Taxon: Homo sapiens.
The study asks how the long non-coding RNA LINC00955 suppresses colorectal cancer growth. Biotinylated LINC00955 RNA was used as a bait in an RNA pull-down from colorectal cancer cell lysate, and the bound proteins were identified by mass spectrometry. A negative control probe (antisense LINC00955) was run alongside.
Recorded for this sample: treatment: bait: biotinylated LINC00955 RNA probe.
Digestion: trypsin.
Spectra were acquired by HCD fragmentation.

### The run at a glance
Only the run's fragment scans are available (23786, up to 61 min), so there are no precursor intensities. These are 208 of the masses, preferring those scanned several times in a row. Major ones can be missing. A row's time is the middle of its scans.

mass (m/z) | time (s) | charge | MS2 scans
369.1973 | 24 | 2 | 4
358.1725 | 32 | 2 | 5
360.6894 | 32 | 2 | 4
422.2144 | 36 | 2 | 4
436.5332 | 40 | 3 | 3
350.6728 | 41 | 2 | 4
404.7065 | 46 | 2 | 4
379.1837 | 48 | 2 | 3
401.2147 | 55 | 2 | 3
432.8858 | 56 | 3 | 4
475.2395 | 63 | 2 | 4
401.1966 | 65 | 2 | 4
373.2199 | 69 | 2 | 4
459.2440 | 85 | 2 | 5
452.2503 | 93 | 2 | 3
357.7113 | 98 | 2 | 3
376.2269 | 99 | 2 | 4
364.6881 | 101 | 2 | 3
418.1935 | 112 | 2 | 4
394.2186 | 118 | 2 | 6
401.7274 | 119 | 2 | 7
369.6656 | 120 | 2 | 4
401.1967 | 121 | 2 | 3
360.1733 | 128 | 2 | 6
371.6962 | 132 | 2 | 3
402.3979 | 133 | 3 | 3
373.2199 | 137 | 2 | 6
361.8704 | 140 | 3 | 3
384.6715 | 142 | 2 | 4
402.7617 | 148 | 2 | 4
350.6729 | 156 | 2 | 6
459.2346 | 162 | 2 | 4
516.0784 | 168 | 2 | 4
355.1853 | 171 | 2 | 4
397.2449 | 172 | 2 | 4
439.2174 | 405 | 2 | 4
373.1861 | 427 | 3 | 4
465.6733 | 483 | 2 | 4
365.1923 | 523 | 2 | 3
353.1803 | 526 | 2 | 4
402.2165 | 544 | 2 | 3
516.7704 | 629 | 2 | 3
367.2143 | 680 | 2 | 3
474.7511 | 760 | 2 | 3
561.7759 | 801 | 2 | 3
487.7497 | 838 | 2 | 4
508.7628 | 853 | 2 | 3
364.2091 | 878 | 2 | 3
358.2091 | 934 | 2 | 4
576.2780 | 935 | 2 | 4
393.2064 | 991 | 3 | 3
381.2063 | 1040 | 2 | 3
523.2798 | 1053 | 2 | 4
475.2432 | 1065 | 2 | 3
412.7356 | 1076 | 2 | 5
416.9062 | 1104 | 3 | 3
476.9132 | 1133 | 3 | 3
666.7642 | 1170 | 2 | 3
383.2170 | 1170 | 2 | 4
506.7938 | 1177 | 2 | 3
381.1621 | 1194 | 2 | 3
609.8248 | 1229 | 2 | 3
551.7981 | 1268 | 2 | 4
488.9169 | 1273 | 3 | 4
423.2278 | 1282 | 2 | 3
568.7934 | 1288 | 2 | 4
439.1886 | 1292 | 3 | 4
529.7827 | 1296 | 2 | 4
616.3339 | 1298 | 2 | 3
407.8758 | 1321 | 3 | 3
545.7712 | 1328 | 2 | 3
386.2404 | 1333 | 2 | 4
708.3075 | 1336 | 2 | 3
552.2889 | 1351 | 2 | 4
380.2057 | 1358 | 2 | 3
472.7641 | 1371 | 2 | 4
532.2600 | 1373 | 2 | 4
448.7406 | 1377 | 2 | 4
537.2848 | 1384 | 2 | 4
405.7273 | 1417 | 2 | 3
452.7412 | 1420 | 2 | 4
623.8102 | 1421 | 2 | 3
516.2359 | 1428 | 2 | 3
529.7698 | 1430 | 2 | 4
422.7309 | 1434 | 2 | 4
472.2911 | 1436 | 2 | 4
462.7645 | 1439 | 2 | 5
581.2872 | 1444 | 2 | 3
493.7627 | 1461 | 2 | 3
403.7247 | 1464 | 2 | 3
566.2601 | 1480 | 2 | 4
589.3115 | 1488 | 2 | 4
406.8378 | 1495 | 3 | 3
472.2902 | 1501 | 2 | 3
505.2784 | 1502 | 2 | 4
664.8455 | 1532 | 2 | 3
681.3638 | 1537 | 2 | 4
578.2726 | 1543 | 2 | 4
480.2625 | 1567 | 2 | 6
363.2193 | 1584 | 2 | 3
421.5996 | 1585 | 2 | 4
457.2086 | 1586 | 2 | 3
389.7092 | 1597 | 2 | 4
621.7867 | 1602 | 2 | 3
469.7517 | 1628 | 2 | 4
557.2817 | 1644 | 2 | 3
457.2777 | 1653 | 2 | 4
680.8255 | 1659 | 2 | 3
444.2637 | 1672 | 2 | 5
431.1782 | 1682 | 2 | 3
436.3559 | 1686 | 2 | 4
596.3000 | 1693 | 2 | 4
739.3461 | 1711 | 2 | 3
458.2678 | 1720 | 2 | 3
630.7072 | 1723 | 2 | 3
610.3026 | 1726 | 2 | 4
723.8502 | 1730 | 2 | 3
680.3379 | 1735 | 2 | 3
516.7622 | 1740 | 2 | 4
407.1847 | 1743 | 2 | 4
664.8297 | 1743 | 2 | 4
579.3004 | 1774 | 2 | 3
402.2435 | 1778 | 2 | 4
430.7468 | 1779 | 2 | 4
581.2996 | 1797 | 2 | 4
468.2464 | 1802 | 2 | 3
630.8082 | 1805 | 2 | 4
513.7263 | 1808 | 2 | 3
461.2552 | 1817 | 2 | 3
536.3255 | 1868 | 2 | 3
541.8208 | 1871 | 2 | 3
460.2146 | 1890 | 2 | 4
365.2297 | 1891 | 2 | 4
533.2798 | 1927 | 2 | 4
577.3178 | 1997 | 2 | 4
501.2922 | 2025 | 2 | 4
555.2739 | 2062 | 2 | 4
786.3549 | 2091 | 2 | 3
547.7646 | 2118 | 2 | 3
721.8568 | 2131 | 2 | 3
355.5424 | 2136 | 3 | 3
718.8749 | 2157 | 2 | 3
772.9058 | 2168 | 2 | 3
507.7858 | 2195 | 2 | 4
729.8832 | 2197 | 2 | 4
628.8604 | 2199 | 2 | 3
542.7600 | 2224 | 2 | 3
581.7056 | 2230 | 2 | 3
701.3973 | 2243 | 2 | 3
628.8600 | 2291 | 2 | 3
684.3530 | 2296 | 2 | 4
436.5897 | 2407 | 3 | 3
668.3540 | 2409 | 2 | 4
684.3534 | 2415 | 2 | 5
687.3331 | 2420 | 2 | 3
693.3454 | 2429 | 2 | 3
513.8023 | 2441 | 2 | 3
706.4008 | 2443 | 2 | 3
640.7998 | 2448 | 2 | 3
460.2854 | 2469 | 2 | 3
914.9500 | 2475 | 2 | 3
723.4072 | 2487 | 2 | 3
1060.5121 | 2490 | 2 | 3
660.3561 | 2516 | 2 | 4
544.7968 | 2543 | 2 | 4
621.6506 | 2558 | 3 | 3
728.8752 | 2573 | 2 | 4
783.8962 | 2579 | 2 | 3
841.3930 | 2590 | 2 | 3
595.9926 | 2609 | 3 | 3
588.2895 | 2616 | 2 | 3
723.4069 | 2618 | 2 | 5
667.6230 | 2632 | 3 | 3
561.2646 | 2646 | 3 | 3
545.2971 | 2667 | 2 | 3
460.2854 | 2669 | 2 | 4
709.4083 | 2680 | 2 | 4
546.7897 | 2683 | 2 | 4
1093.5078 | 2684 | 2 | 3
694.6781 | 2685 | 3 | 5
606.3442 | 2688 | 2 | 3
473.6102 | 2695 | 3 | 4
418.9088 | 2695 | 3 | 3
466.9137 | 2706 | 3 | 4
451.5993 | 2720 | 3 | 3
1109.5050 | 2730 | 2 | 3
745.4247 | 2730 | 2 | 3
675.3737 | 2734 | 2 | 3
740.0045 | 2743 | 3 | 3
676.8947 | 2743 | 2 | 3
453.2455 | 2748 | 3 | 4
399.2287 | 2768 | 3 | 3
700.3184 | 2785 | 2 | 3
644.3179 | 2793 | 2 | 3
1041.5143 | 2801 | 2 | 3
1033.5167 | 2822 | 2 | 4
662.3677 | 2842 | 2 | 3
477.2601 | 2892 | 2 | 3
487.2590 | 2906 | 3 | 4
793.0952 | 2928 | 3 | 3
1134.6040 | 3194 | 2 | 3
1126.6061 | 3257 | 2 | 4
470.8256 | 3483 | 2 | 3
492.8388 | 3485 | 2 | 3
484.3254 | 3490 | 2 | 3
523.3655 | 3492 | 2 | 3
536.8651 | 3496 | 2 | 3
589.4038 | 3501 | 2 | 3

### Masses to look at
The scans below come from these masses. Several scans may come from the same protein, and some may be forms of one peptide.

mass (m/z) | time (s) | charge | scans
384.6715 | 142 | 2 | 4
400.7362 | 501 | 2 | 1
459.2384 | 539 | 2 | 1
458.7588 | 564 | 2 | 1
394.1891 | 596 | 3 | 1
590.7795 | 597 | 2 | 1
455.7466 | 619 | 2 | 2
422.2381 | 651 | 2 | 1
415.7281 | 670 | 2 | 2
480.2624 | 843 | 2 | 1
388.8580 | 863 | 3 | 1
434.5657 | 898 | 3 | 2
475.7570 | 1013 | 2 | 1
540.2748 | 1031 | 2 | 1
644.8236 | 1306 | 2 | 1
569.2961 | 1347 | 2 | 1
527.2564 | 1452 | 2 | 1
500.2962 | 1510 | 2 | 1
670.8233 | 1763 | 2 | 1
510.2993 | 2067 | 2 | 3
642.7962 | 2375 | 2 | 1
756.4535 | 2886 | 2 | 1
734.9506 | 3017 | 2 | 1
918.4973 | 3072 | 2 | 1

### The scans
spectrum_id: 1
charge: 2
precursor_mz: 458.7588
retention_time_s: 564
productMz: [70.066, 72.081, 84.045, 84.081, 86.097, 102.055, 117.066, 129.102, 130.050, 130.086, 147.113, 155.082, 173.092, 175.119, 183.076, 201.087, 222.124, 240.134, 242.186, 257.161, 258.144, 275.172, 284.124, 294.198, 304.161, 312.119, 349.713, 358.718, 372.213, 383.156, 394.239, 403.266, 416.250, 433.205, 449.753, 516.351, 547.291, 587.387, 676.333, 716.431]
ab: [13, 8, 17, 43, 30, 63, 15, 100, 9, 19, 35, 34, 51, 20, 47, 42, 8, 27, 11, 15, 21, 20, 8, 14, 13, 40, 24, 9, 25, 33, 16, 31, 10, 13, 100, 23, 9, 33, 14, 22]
Top hit: EAEALKQK, almost certain
Protein: Microfibrillar-associated protein 1 (MFAP1, P55081)
Interpreted peaks: y1-H2O (129.102); p-H2O^2+ (449.753); a1 (102.055); a2 (173.092); b2-H2O (183.076); imm K-NH3 (84.081); b2 (201.087); b3-H2O (312.119); y1 (147.113); y5 (587.387); b4-H2O (383.156); y3 (403.266); imm L/I (86.097); y6-H2O^2+ (349.713); y4 (516.351); y6 (716.431); y2-NH3 (258.144); y2 (275.172); y1-NH3 (130.086); imm E-H2O (84.045); y7^2+ (394.239); y2-H2O (257.161); y5^2+ (294.198); internal-LK (242.186); y6^2+ (358.718)

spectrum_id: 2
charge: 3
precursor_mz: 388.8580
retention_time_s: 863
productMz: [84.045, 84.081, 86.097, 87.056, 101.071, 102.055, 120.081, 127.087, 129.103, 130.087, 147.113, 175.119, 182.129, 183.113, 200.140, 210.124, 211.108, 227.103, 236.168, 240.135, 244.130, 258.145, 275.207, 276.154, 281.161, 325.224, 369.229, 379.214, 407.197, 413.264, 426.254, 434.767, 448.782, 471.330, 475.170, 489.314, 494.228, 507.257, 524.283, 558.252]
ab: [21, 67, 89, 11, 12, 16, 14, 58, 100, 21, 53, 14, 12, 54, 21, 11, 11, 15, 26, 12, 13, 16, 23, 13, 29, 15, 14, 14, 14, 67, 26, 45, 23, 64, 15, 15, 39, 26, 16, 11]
Top hit: NEKGEISMEK, almost certain
Protein: Microfibrillar-associated protein 1 (MFAP1, P55081)
Interpreted peaks: y1-H2O (129.103); imm L/I (86.097); imm K-NH3 (84.081); y1 (147.113); y4 (494.228); y1-NH3 (130.087); imm E-H2O (84.045); y2-H2O (258.145); imm E (102.055); y3 (407.197); y2 (276.154); a1 (87.056); b5 (558.252)

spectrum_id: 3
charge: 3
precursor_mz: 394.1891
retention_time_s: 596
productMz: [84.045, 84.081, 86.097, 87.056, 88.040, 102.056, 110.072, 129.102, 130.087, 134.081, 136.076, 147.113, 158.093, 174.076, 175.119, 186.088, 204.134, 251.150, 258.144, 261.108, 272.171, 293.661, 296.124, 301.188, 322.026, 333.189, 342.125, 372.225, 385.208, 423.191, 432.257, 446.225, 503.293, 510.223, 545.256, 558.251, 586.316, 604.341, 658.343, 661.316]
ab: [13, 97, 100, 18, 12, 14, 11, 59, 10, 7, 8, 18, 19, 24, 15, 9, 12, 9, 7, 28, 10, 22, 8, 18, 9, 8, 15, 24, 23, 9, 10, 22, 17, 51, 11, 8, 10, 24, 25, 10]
Relative to scan 2, this peptide measures about 15.99 Da heavier. Recurring here: that scan's b5 and y1. Moved by the same mass: scan 2's y3 to 423.191, y4 to 510.223.
Top hit: NEKGEISM(+15.99)EK, highly likely
Protein: Microfibrillar-associated protein 1 (MFAP1, P55081)
Interpreted peaks: imm L/I (86.097); imm K-NH3 (84.081); y1-H2O (129.102); y4 (510.223); y4-CH4SO (446.225); a1 (87.056); y1 (147.113); imm E (102.056); imm E-H2O (84.045); y1-NH3 (130.087); y3 (423.191); b5 (558.251); y2-H2O (258.144)

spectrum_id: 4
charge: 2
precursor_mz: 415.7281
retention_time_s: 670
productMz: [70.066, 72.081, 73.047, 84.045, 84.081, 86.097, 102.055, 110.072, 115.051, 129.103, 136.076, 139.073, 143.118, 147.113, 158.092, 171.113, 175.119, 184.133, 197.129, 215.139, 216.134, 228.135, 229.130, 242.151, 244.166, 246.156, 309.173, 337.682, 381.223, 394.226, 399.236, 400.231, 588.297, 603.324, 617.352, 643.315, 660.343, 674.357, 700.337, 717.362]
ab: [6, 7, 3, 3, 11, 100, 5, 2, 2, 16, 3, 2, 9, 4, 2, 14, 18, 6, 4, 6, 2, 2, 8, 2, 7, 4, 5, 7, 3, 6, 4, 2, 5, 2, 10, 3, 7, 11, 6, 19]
Top hit: LGGGEK(+43.01)AR, highly likely
Protein: Methylcrotonoyl-CoA carboxylase beta chain, mitochondrial (MCCC2, Q9HCC0)
Interpreted peaks: imm L/I (86.097); y7 (717.362); y1 (175.119); b2 (171.113); a2 (143.118); y2-NH3 (229.130); y6 (660.343); y7-NH3 (700.337); imm E (102.055); y2 (246.156); y6-NH3 (643.315); imm E-H2O (84.045); internal-GG (115.051); y5 (603.324); y1-NH3 (158.092); b3 (228.135); y3-NH3 (400.231)

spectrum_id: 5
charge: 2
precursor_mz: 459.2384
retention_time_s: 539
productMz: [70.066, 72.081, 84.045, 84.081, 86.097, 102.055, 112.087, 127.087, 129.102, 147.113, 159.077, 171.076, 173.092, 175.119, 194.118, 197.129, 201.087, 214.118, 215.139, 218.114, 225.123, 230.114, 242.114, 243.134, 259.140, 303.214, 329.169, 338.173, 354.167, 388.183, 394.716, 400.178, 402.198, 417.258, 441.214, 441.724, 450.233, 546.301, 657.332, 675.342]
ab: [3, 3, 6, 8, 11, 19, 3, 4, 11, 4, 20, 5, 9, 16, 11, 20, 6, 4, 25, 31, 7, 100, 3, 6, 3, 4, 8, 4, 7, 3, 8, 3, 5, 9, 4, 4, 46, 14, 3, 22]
Top hit: ELEENKR, almost certain
Protein: Microfibrillar-associated protein 1 (MFAP1, P55081)
Interpreted peaks: p-H2O^2+ (450.233); a2 (215.139); y5 (675.342); a1 (102.055); y1 (175.119); y4 (546.301); imm L/I (86.097); y3 (417.258); imm K-NH3 (84.081); y6^2+ (394.716); y5-H2O^2+ (329.169); b3-H2O (354.167); b2-H2O (225.123); b2 (243.134); imm E-H2O (84.045); y2 (303.214); y5^2+ (338.173); y5-H2O (657.332); imm R-NH3 (112.087)

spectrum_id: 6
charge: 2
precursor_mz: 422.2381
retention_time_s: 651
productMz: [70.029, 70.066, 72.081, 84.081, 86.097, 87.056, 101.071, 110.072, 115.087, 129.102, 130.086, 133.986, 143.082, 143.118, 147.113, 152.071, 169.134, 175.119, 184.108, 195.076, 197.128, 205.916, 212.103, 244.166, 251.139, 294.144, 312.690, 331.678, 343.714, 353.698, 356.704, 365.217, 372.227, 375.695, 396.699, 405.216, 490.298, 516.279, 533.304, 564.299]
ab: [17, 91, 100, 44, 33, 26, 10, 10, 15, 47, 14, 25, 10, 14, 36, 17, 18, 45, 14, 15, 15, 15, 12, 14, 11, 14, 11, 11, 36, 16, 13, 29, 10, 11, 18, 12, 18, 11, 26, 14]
Top hit: NPVTNK(+43.01)K, more likely than not
Protein: U2 small nuclear ribonucleoprotein A' (SNRPA1, P09661), if the peptide is right
Interpreted peaks: imm V (72.081); imm P (70.066); y1-H2O (129.102); imm K-NH3 (84.081); y1 (147.113); y6^2+ (365.217); y4 (533.304); a1 (87.056); internal-PV-CO (169.134); internal-PV (197.128); b2-NH3 (195.076); y1-NH3 (130.086); b3-NH3 (294.144); a2 (184.108); y6-NH3^2+ (356.704); b2 (212.103); y4-NH3 (516.279)

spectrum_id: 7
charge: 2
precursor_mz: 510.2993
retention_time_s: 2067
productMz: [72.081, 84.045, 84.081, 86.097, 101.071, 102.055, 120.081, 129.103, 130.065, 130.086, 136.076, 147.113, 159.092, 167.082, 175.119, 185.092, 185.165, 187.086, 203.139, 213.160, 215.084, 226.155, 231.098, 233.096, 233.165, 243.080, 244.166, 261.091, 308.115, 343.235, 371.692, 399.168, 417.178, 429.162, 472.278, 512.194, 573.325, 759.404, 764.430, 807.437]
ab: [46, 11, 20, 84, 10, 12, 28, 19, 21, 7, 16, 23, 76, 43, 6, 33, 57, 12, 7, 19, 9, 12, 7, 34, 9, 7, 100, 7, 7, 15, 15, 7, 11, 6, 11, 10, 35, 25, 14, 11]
Top hit: none found

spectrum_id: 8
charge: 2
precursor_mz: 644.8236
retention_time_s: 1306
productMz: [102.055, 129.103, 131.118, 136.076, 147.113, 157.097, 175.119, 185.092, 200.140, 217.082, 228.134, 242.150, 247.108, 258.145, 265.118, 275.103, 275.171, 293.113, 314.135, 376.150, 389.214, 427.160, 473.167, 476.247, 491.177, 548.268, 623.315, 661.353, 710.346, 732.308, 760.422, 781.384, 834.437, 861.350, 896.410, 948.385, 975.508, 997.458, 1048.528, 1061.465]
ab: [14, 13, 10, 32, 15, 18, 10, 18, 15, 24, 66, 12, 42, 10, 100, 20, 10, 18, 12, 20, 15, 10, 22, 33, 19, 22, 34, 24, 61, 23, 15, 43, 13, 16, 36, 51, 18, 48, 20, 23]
Top hit: SPESQVIGENTK, almost certain
Protein: Isoform 2 of Zinc finger Ran-binding domain-containing protein 2 (ZRANB2, O95218-2)
Interpreted peaks: y6 (661.353); y5 (548.268); a2 (157.097); b2 (185.092); y9 (975.508); y7 (760.422); y1 (147.113); imm E (102.055); y1-H2O (129.103); b3 (314.135)
Likely co-fragmented peptide: INISEGNC(+57.02)PER (2+, m/z 644.80): y1 (175.119); b2 (228.134); y6 (732.308); y7 (861.350); y8 (948.385); y9 (1061.465)

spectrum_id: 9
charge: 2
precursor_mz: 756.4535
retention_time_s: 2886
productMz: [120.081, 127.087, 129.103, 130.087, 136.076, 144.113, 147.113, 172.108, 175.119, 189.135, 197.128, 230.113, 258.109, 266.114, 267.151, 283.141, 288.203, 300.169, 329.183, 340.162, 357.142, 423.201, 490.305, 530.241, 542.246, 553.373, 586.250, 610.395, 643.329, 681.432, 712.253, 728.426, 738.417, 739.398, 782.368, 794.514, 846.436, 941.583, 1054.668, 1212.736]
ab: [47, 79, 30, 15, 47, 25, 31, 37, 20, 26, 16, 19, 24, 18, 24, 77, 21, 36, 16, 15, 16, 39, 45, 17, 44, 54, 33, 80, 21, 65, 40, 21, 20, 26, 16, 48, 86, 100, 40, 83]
Top hit: K(+43.01)QGTIFLAGPPLVK, highly likely
Protein: Methylcrotonoyl-CoA carboxylase beta chain, mitochondrial (MCCC2, Q9HCC0)
Interpreted peaks: y9 (941.583); y12 (1212.736); y6 (610.395); b2-NH3 (283.141); y7 (681.432); y5 (553.373); y8 (794.514); imm F (120.081); y10 (1054.668); b2 (300.169); y1 (147.113); y1-H2O (129.103); a1 (144.113); y1-NH3 (130.087); b3-NH3 (340.162)

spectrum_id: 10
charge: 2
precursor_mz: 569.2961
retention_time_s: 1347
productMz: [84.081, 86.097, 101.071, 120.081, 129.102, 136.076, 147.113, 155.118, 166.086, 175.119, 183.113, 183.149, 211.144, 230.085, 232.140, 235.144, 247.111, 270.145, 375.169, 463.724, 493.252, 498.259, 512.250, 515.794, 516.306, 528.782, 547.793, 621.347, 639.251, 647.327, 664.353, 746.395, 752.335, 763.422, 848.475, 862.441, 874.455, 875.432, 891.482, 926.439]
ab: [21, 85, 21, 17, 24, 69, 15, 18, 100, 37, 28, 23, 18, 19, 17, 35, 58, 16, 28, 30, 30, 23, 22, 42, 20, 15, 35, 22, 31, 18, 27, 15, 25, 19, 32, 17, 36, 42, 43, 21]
Top hit: VM(+15.99)QVK(+43.01)NFGR, highly likely
Protein: Microfibrillar-associated protein 1 (MFAP1, P55081)
Interpreted peaks: b2 (247.111); y7 (891.482); y1 (175.119); y7-NH3 (874.455); y4 (493.252); b3 (375.169); b2-CH4SO (183.113); y5 (664.353); imm Q (101.071); y6 (763.422); y5-NH3 (647.327); y2 (232.140); imm F (120.081); y6-NH3 (746.395)

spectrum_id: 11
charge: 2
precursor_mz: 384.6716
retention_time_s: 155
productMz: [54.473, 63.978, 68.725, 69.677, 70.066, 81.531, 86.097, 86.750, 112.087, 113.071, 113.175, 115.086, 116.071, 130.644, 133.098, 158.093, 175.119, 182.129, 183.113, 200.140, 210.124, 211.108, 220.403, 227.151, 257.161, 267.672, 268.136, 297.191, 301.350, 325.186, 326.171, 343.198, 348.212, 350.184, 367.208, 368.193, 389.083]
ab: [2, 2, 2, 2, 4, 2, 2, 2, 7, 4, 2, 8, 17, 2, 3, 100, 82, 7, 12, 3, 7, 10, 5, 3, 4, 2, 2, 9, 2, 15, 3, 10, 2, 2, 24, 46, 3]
Top hit: no peptide assigned

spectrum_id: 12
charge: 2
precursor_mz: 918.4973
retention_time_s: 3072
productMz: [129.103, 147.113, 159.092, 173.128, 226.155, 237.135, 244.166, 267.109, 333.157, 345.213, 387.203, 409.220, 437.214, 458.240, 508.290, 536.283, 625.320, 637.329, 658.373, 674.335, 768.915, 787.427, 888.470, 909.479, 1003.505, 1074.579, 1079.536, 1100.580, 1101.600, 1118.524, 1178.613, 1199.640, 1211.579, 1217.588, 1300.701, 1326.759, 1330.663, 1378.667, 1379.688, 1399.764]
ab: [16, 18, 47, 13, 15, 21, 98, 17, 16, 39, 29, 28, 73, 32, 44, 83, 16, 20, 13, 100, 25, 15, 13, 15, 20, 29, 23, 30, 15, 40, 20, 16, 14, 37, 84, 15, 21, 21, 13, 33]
Top hit: GLEHVTVDDLVAEITPK, almost certain
Protein: Transcription and mRNA export factor ENY2 (ENY2, Q9NPA8)
Interpreted peaks: y2 (244.166); y12 (1300.701); b5 (536.283); b4 (437.214); a5 (508.290); y3 (345.213); y13 (1399.764); y10 (1100.580); a4 (409.220); y14^2+ (768.915); b10 (1079.536); internal-HV (237.135); b13 (1378.667); b11 (1178.613); b6 (637.329); y1 (147.113); internal-EH (267.109); y1-H2O (129.103); y11 (1199.640); b12^2+ (625.320); p-H2O^2+ (909.479); y2-H2O (226.155); y6 (658.373)

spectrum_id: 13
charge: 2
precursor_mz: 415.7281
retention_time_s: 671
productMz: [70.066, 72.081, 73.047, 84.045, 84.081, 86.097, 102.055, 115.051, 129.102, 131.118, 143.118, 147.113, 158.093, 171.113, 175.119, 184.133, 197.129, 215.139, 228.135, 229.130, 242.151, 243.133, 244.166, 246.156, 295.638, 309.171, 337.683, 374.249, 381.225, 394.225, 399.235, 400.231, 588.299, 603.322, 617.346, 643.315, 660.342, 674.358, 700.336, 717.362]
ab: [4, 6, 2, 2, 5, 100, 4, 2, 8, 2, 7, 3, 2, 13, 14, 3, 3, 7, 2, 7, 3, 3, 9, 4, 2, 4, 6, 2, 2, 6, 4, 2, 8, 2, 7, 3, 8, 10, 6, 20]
The same precursor as scan 4 and at about the same time. Recurring here: that scan's b2, b3, y1, y2, y5, y6 and y7.
Top hit: LGGGEK(+43.01)AR, highly likely
Protein: Methylcrotonoyl-CoA carboxylase beta chain, mitochondrial (MCCC2, Q9HCC0)
Interpreted peaks: imm L/I (86.097); y7 (717.362); y1 (175.119); b2 (171.113); y6 (660.342); a2 (143.118); y2-NH3 (229.130); y7-NH3 (700.336); y2 (246.156); imm E (102.055); y6-NH3 (643.315); y5 (603.322); imm E-H2O (84.045); internal-GG (115.051); b3 (228.135); y1-NH3 (158.093); y3-NH3 (400.231)

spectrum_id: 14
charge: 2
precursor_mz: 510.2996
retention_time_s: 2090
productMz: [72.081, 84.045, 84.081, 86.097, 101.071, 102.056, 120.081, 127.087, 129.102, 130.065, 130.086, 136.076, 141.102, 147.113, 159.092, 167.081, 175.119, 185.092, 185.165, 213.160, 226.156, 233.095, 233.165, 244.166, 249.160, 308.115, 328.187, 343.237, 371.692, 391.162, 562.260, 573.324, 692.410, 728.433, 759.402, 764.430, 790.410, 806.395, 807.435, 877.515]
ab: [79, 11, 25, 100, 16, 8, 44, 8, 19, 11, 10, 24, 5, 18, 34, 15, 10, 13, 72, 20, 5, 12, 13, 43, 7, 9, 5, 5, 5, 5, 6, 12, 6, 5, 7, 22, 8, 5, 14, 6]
Top hit: VLDFQK(+43.01)VK, about even
Protein: U2 small nuclear ribonucleoprotein A' (SNRPA1, P09661), if the peptide is right
Interpreted peaks: imm L/I (86.097); imm V (72.081); a2 (185.165); imm F (120.081); imm K-NH3 (84.081); b2 (213.160); y1-H2O (129.102); y1 (147.113); imm Q (101.071); y6 (807.435); imm Q-NH3 (84.045); y1-NH3 (130.086); y6-NH3 (790.410); y5 (692.410); internal-DFQK(+43.01) (562.260); internal-DFQ (391.162); b3 (328.187)

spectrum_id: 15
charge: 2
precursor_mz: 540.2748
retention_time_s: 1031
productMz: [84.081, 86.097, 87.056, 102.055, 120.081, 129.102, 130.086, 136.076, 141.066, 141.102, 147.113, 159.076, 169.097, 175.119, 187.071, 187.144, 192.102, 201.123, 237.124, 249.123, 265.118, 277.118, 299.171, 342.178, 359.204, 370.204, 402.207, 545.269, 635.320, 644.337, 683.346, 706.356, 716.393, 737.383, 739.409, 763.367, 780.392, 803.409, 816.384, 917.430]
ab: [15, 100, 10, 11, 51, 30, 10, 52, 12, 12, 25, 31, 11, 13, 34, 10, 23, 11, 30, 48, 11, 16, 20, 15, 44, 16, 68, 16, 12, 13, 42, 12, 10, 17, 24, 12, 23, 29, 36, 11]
Top hit: GEISM(+15.99)EK(+43.01)VK, about even
Protein: Microfibrillar-associated protein 1 (MFAP1, P55081), if the peptide is right
Interpreted peaks: imm L/I (86.097); b2 (187.071); a2 (159.076); y1-H2O (129.102); y1 (147.113); y6 (780.392); imm K-NH3 (84.081); y6-NH3 (763.367); imm E (102.055); y1-NH3 (130.086); y6-CH4SO (716.393)

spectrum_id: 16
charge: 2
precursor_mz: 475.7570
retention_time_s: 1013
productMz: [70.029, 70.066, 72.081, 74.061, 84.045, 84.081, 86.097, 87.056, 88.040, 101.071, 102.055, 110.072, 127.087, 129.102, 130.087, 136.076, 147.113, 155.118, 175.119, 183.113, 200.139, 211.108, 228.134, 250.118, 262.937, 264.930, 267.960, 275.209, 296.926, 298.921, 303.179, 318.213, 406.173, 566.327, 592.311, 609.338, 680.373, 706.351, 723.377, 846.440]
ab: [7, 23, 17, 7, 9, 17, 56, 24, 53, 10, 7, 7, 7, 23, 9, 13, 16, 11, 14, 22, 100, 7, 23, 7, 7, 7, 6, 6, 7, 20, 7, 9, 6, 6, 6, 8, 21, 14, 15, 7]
Top hit: NLNYQK(+43.01)K, highly likely
Protein: Methylcrotonoyl-CoA carboxylase beta chain, mitochondrial (MCCC2, Q9HCC0)
Interpreted peaks: a2 (200.139); imm L/I (86.097); a1 (87.056); b2 (228.134); y1-H2O (129.102); imm K-NH3 (84.081); y1 (147.113); y5 (723.377); y5-NH3 (706.351); imm Y (136.076); imm Q (101.071); y1-NH3 (130.087); y2 (318.213); imm Q-NH3 (84.045); y4 (609.338); b2-NH3 (211.108); y4-NH3 (592.311); internal-NYQ (406.173)

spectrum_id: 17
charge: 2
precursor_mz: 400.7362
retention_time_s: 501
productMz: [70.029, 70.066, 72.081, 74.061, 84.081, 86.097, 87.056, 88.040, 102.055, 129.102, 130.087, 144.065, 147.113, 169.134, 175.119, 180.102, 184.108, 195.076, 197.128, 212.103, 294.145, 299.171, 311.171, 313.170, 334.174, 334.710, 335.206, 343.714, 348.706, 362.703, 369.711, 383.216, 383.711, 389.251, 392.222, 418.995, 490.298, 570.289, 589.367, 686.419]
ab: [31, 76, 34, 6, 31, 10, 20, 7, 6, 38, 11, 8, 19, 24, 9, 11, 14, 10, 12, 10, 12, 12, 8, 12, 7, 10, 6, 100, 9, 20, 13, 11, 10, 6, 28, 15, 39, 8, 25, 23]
Top hit: NPVTNKK, almost certain
Protein: U2 small nuclear ribonucleoprotein A' (SNRPA1, P09661)
Interpreted peaks: y6^2+ (343.714); imm P (70.066); y4 (490.298); y1-H2O (129.102); imm V (72.081); imm K-NH3 (84.081); p-NH3^2+ (392.222); y5 (589.367); internal-PV-CO (169.134); y6 (686.419); a1 (87.056); y1 (147.113); a2 (184.108); internal-PV (197.128); b3-NH3 (294.145); y1-NH3 (130.087); b2-NH3 (195.076); b2 (212.103); y6-H2O^2+ (334.710); b3 (311.171); imm T (74.061); y3 (389.251)

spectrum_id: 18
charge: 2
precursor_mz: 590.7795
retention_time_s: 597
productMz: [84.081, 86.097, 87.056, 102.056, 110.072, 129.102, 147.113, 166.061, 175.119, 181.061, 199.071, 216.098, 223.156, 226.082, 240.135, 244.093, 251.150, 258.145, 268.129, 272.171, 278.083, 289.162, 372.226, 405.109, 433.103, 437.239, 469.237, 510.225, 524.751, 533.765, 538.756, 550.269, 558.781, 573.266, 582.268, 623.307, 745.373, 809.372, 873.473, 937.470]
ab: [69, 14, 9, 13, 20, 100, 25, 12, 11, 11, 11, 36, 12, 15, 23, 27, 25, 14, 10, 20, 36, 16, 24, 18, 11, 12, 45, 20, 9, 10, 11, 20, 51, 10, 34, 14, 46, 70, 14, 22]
Top hit: NEKGEISM(+15.99)EK, almost certain
Protein: Microfibrillar-associated protein 1 (MFAP1, P55081)
Interpreted peaks: y1-H2O (129.102); y7 (809.372); imm K-NH3 (84.081); p-CH4SO^2+ (558.781); y7-CH4SO (745.373); y8^2+ (469.237); a2 (216.098); p-NH3^2+ (582.268); b2 (244.093); y1 (147.113); y8 (937.470); y4 (510.225); b2-H2O (226.082); y8-CH4SO (873.473); y2-H2O (258.145); imm L/I (86.097); y5 (623.307); imm E (102.056); y8-CH4SO^2+ (437.239); a1 (87.056); y9-H2O^2+ (524.751)

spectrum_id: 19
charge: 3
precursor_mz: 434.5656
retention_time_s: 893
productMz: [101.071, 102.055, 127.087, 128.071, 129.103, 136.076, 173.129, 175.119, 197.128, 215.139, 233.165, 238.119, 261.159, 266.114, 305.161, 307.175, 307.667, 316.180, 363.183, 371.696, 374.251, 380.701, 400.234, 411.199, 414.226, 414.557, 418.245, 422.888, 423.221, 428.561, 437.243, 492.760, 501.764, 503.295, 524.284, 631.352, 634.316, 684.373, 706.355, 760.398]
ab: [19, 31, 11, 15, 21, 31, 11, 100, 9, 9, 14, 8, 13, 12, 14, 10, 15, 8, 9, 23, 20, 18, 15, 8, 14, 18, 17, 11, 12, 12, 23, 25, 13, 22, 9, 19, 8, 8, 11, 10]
Top hit: QK(+43.01)ELEQEAKR, highly likely
Protein: Microfibrillar-associated protein 1 (MFAP1, P55081)
Interpreted peaks: y1 (175.119); imm E (102.055); y8-H2O^2+ (492.760); y7^2+ (437.243); y6-H2O^2+ (371.696); y4 (503.295); y3 (374.251); a1 (101.071); y5 (631.352); y6^2+ (380.701); y5-NH3^2+ (307.667); y8^2+ (501.764); p-H2O^3+ (428.561); y6 (760.398); y5-H2O^2+ (307.175); b4-H2O (524.284); y5^2+ (316.180); b3-H2O (411.199)

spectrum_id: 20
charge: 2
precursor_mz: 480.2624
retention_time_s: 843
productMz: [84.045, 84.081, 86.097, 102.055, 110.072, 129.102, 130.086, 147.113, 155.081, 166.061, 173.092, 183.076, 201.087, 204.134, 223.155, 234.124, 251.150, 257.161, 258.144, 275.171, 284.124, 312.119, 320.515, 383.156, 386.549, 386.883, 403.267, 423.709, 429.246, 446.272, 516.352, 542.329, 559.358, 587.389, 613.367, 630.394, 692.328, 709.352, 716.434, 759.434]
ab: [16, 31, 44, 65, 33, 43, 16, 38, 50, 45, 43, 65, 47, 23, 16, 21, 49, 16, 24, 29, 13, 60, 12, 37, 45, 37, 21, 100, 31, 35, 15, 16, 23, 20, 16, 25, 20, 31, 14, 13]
Compared with scan 1, the neutral mass is about 43.01 Da heavier. Shared peaks include scan 1's b2, y1 and y2. Moved by the same mass: scan 1's y3 to 446.272, y4 to 559.358, y5 to 630.394, y6 to 759.434.
Top hit: EAEALK(+43.01)QK, highly likely
Protein: Microfibrillar-associated protein 1 (MFAP1, P55081)
Interpreted peaks: a1 (102.055); b2-H2O (183.076); b3-H2O (312.119); b2 (201.087); imm L/I (86.097); y1-H2O (129.102); a2 (173.092); y1 (147.113); b4-H2O (383.156); y3 (446.272); y3-NH3 (429.246); imm K-NH3 (84.081); y2 (275.171); y5 (630.394); y2-NH3 (258.144); y4 (559.358); y1-NH3 (130.086); imm E-H2O (84.045); y4-NH3 (542.329); y2-H2O (257.161); y5-NH3 (613.367); y6 (759.434)

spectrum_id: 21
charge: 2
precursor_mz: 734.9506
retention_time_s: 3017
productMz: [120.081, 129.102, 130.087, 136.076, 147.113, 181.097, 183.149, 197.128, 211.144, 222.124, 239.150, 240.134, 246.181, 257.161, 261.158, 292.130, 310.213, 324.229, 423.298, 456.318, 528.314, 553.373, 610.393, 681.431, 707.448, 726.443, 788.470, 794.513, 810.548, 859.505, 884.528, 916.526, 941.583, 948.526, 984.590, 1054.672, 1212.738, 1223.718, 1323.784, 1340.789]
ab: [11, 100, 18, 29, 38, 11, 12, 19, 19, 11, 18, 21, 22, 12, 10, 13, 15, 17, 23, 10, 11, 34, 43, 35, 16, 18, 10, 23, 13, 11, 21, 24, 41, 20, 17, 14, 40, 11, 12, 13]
Relative to scan 9, the neutral mass is about 43.01 Da lighter. Shared peaks include that scan's y1, y5, y6, y7, y8, y9, y10 and y12. Moved by the same mass: that scan's b2 to 257.161.
Top hit: KQGTIFLAGPPLVK, almost certain
Protein: Methylcrotonoyl-CoA carboxylase beta chain, mitochondrial (MCCC2, Q9HCC0)
Interpreted peaks: y1-H2O (129.102); y6 (610.393); y9 (941.583); y12 (1212.738); y1 (147.113); y7 (681.431); y5 (553.373); b9 (916.526); y8 (794.513); y2 (246.181); b2-NH3 (240.134); internal-PL (211.144); y1-NH3 (130.087); b2-H2O (239.150); p-NH3^2+ (726.443); internal-PLV (310.213); y10 (1054.672); y13 (1340.789); internal-PL-CO (183.149); b2 (257.161); imm F (120.081); b12 (1223.718); b5 (528.314); b8 (859.505); y4 (456.318); b7 (788.470); internal-IF (261.158)

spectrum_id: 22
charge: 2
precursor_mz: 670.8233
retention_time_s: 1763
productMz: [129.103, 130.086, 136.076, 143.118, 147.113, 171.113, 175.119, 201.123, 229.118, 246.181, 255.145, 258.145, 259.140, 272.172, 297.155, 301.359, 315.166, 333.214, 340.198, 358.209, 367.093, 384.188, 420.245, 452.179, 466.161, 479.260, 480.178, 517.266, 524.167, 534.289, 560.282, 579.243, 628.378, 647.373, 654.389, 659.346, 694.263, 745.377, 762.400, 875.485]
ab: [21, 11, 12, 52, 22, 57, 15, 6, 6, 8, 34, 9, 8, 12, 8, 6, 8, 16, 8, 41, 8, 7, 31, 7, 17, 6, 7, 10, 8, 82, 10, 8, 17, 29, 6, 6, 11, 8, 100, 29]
Top hit: VASGC(+47.98)LDINSSVK, highly likely
Protein: Propionyl-CoA carboxylase beta chain, mitochondrial (PCCB, P05166)
Interpreted peaks: y7 (762.400); y5 (534.289); b2 (171.113); a2 (143.118); y4 (420.245); y8 (875.485); y6 (647.373); y1 (147.113); y1-H2O (129.103); b5 (466.161); y3 (333.214); y1-NH3 (130.086); y5-NH3 (517.266); b3 (258.145); b6 (579.243); y2 (246.181); b4-H2O (297.155); y7-NH3 (745.377); b4 (315.166); internal-ASGC(+47.98) (367.093); internal-LD-CO (201.123); internal-LD (229.118)

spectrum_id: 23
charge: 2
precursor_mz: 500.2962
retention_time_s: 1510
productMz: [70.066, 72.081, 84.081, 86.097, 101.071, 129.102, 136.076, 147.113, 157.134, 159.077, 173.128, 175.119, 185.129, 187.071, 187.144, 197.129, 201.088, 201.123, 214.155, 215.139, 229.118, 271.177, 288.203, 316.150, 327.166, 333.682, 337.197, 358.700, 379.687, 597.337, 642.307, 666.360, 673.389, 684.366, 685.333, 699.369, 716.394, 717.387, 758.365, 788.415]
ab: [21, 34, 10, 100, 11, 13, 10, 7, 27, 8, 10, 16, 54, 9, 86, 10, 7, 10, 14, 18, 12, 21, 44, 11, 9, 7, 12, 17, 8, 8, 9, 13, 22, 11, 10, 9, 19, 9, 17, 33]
Top hit: ALVPDSVK(+43.01)K, about even
Protein: Transcription and mRNA export factor ENY2 (ENY2, Q9NPA8), if the peptide is right
Interpreted peaks: imm L/I (86.097); b2 (185.129); imm V (72.081); a2 (157.134); imm P (70.066); y6 (716.394); y6^2+ (358.700); y1-H2O (129.102); imm K-NH3 (84.081); y6-NH3 (699.369); y1 (147.113)

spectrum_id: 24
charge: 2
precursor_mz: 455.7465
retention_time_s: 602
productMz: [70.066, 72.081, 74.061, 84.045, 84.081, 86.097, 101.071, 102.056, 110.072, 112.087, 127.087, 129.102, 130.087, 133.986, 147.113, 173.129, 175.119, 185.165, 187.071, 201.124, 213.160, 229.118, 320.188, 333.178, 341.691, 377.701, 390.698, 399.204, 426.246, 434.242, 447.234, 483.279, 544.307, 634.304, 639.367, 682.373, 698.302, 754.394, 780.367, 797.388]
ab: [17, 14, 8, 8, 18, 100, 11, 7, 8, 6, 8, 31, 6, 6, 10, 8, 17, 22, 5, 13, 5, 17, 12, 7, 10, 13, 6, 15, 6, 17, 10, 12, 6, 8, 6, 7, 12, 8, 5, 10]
Top hit: IDAQHK(+43.01)R, highly likely
Protein: Propionyl-CoA carboxylase beta chain, mitochondrial (PCCB, P05166)
Interpreted peaks: imm L/I (86.097); b2 (229.118); y1 (175.119); y6^2+ (399.204); a2 (201.124); y3 (483.279); imm Q (101.071); y5^2+ (341.691); p-NH3^2+ (447.234); imm H (110.072); imm Q-NH3 (84.045); y5 (682.373); y5-NH3^2+ (333.178); imm R-NH3 (112.087); y6-NH3 (780.367); internal-DA (187.071)

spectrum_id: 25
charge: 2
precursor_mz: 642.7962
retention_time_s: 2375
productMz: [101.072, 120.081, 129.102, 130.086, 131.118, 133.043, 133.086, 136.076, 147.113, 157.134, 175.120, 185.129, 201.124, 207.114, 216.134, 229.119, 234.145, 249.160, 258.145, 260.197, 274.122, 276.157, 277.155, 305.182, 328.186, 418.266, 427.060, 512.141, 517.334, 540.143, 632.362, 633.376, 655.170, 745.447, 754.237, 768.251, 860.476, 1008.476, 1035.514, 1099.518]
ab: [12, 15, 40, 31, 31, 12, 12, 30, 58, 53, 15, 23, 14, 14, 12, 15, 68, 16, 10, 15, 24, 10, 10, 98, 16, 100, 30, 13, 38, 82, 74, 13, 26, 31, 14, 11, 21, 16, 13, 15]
Top hit: IC(+57.02)C(+47.98)DLDVLASK, highly likely
Protein: Propionyl-CoA carboxylase beta chain, mitochondrial (PCCB, P05166)
Interpreted peaks: y4 (418.266); y3 (305.182); b4 (540.143); y6 (632.362); y2 (234.145); y1 (147.113); internal-LA-CO (157.134); y1-H2O (129.102); y5 (517.334); y7 (745.447); y1-NH3 (130.086); internal-C(+57.02)C(+47.98)D (427.060); b2 (274.122); internal-LA (185.129); y8 (860.476); internal-LDV (328.186); internal-DL (229.119); internal-DL-CO (201.124); y2-H2O (216.134); imm C(cam) (133.043); b6 (768.251)

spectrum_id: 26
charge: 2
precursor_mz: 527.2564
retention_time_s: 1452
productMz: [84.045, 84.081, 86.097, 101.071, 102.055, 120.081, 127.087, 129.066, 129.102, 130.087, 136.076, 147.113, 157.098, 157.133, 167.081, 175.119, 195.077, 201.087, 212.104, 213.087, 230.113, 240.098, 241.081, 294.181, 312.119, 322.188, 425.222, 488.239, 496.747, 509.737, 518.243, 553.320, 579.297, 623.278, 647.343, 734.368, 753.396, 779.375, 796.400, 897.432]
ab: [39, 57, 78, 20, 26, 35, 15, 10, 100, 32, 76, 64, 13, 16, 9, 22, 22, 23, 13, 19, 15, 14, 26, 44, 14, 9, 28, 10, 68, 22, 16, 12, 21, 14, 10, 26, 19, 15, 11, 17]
Top hit: QEAEK(+43.01)MFK, more likely than not
Protein: U2 small nuclear ribonucleoprotein A' (SNRPA1, P09661), if the peptide is right
Interpreted peaks: y1-H2O (129.102); y1 (147.113); imm K-NH3 (84.081); y2 (294.181); imm E-H2O (84.045); imm F (120.081); y1-NH3 (130.087); y3 (425.222); b2-NH3 (241.081); imm E (102.055); y4-NH3 (579.297); a1 (101.071); p-H2O^2+ (518.243); a2 (230.113); y6-NH3 (779.375); b3-NH3 (312.119); b2-H2O (240.098); y6 (796.400)

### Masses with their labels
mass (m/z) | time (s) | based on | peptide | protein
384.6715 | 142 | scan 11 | unknown | -
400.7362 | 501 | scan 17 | NPVTNKK | SNRPA1
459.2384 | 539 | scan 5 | ELEENKR | MFAP1
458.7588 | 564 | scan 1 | EAEALKQK | MFAP1
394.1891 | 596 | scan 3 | NEKGEISM(+15.99)EK | MFAP1
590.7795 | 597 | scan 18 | NEKGEISM(+15.99)EK | MFAP1
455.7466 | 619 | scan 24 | IDAQHK(+43.01)R | PCCB
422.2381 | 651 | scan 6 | NPVTNK(+43.01)K (uncertain) | SNRPA1, if the peptide is right
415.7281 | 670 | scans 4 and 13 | LGGGEK(+43.01)AR | MCCC2
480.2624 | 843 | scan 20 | EAEALK(+43.01)QK | MFAP1
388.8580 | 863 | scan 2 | NEKGEISMEK | MFAP1
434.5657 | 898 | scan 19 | QK(+43.01)ELEQEAKR | MFAP1
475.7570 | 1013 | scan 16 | NLNYQK(+43.01)K | MCCC2
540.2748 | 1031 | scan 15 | GEISM(+15.99)EK(+43.01)VK (only a guess) | MFAP1, if the peptide is right
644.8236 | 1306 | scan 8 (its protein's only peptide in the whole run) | SPESQVIGENTK | ZRANB2 (rests on one peptide)
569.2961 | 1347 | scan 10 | VM(+15.99)QVK(+43.01)NFGR | MFAP1
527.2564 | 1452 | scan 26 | QEAEK(+43.01)MFK (uncertain) | SNRPA1, if the peptide is right
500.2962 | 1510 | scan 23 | ALVPDSVK(+43.01)K (only a guess) | ENY2, if the peptide is right
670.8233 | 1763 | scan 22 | VASGC(+47.98)LDINSSVK | PCCB
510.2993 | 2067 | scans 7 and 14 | VLDFQK(+43.01)VK (only a guess) | SNRPA1, if the peptide is right
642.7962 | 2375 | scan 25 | IC(+57.02)C(+47.98)DLDVLASK | PCCB
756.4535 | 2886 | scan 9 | K(+43.01)QGTIFLAGPPLVK | MCCC2
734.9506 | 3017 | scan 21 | KQGTIFLAGPPLVK | MCCC2
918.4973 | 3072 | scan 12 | GLEHVTVDDLVAEITPK | ENY2

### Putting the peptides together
- Scans 1, 2, 3, 5, 10, 18, 19 and 20: 5 peptides of Microfibrillar-associated protein 1 (MFAP1, P55081). These scans cover residues 24-33, 216-231, 251-257 and 377-385 of its 439 residues. Scan 15 may belong here too.
- Scans 4, 9, 13, 16 and 21: 3 peptides of Methylcrotonoyl-CoA carboxylase beta chain, mitochondrial (MCCC2, Q9HCC0). These scans cover residues 65-72, 235-248 and 293-299 of its 563 residues.
- Scans 22, 24 and 25: 3 peptides of Propionyl-CoA carboxylase beta chain, mitochondrial (PCCB, P05166). These scans cover residues 55-61, 361-373 and 515-525 of its 539 residues.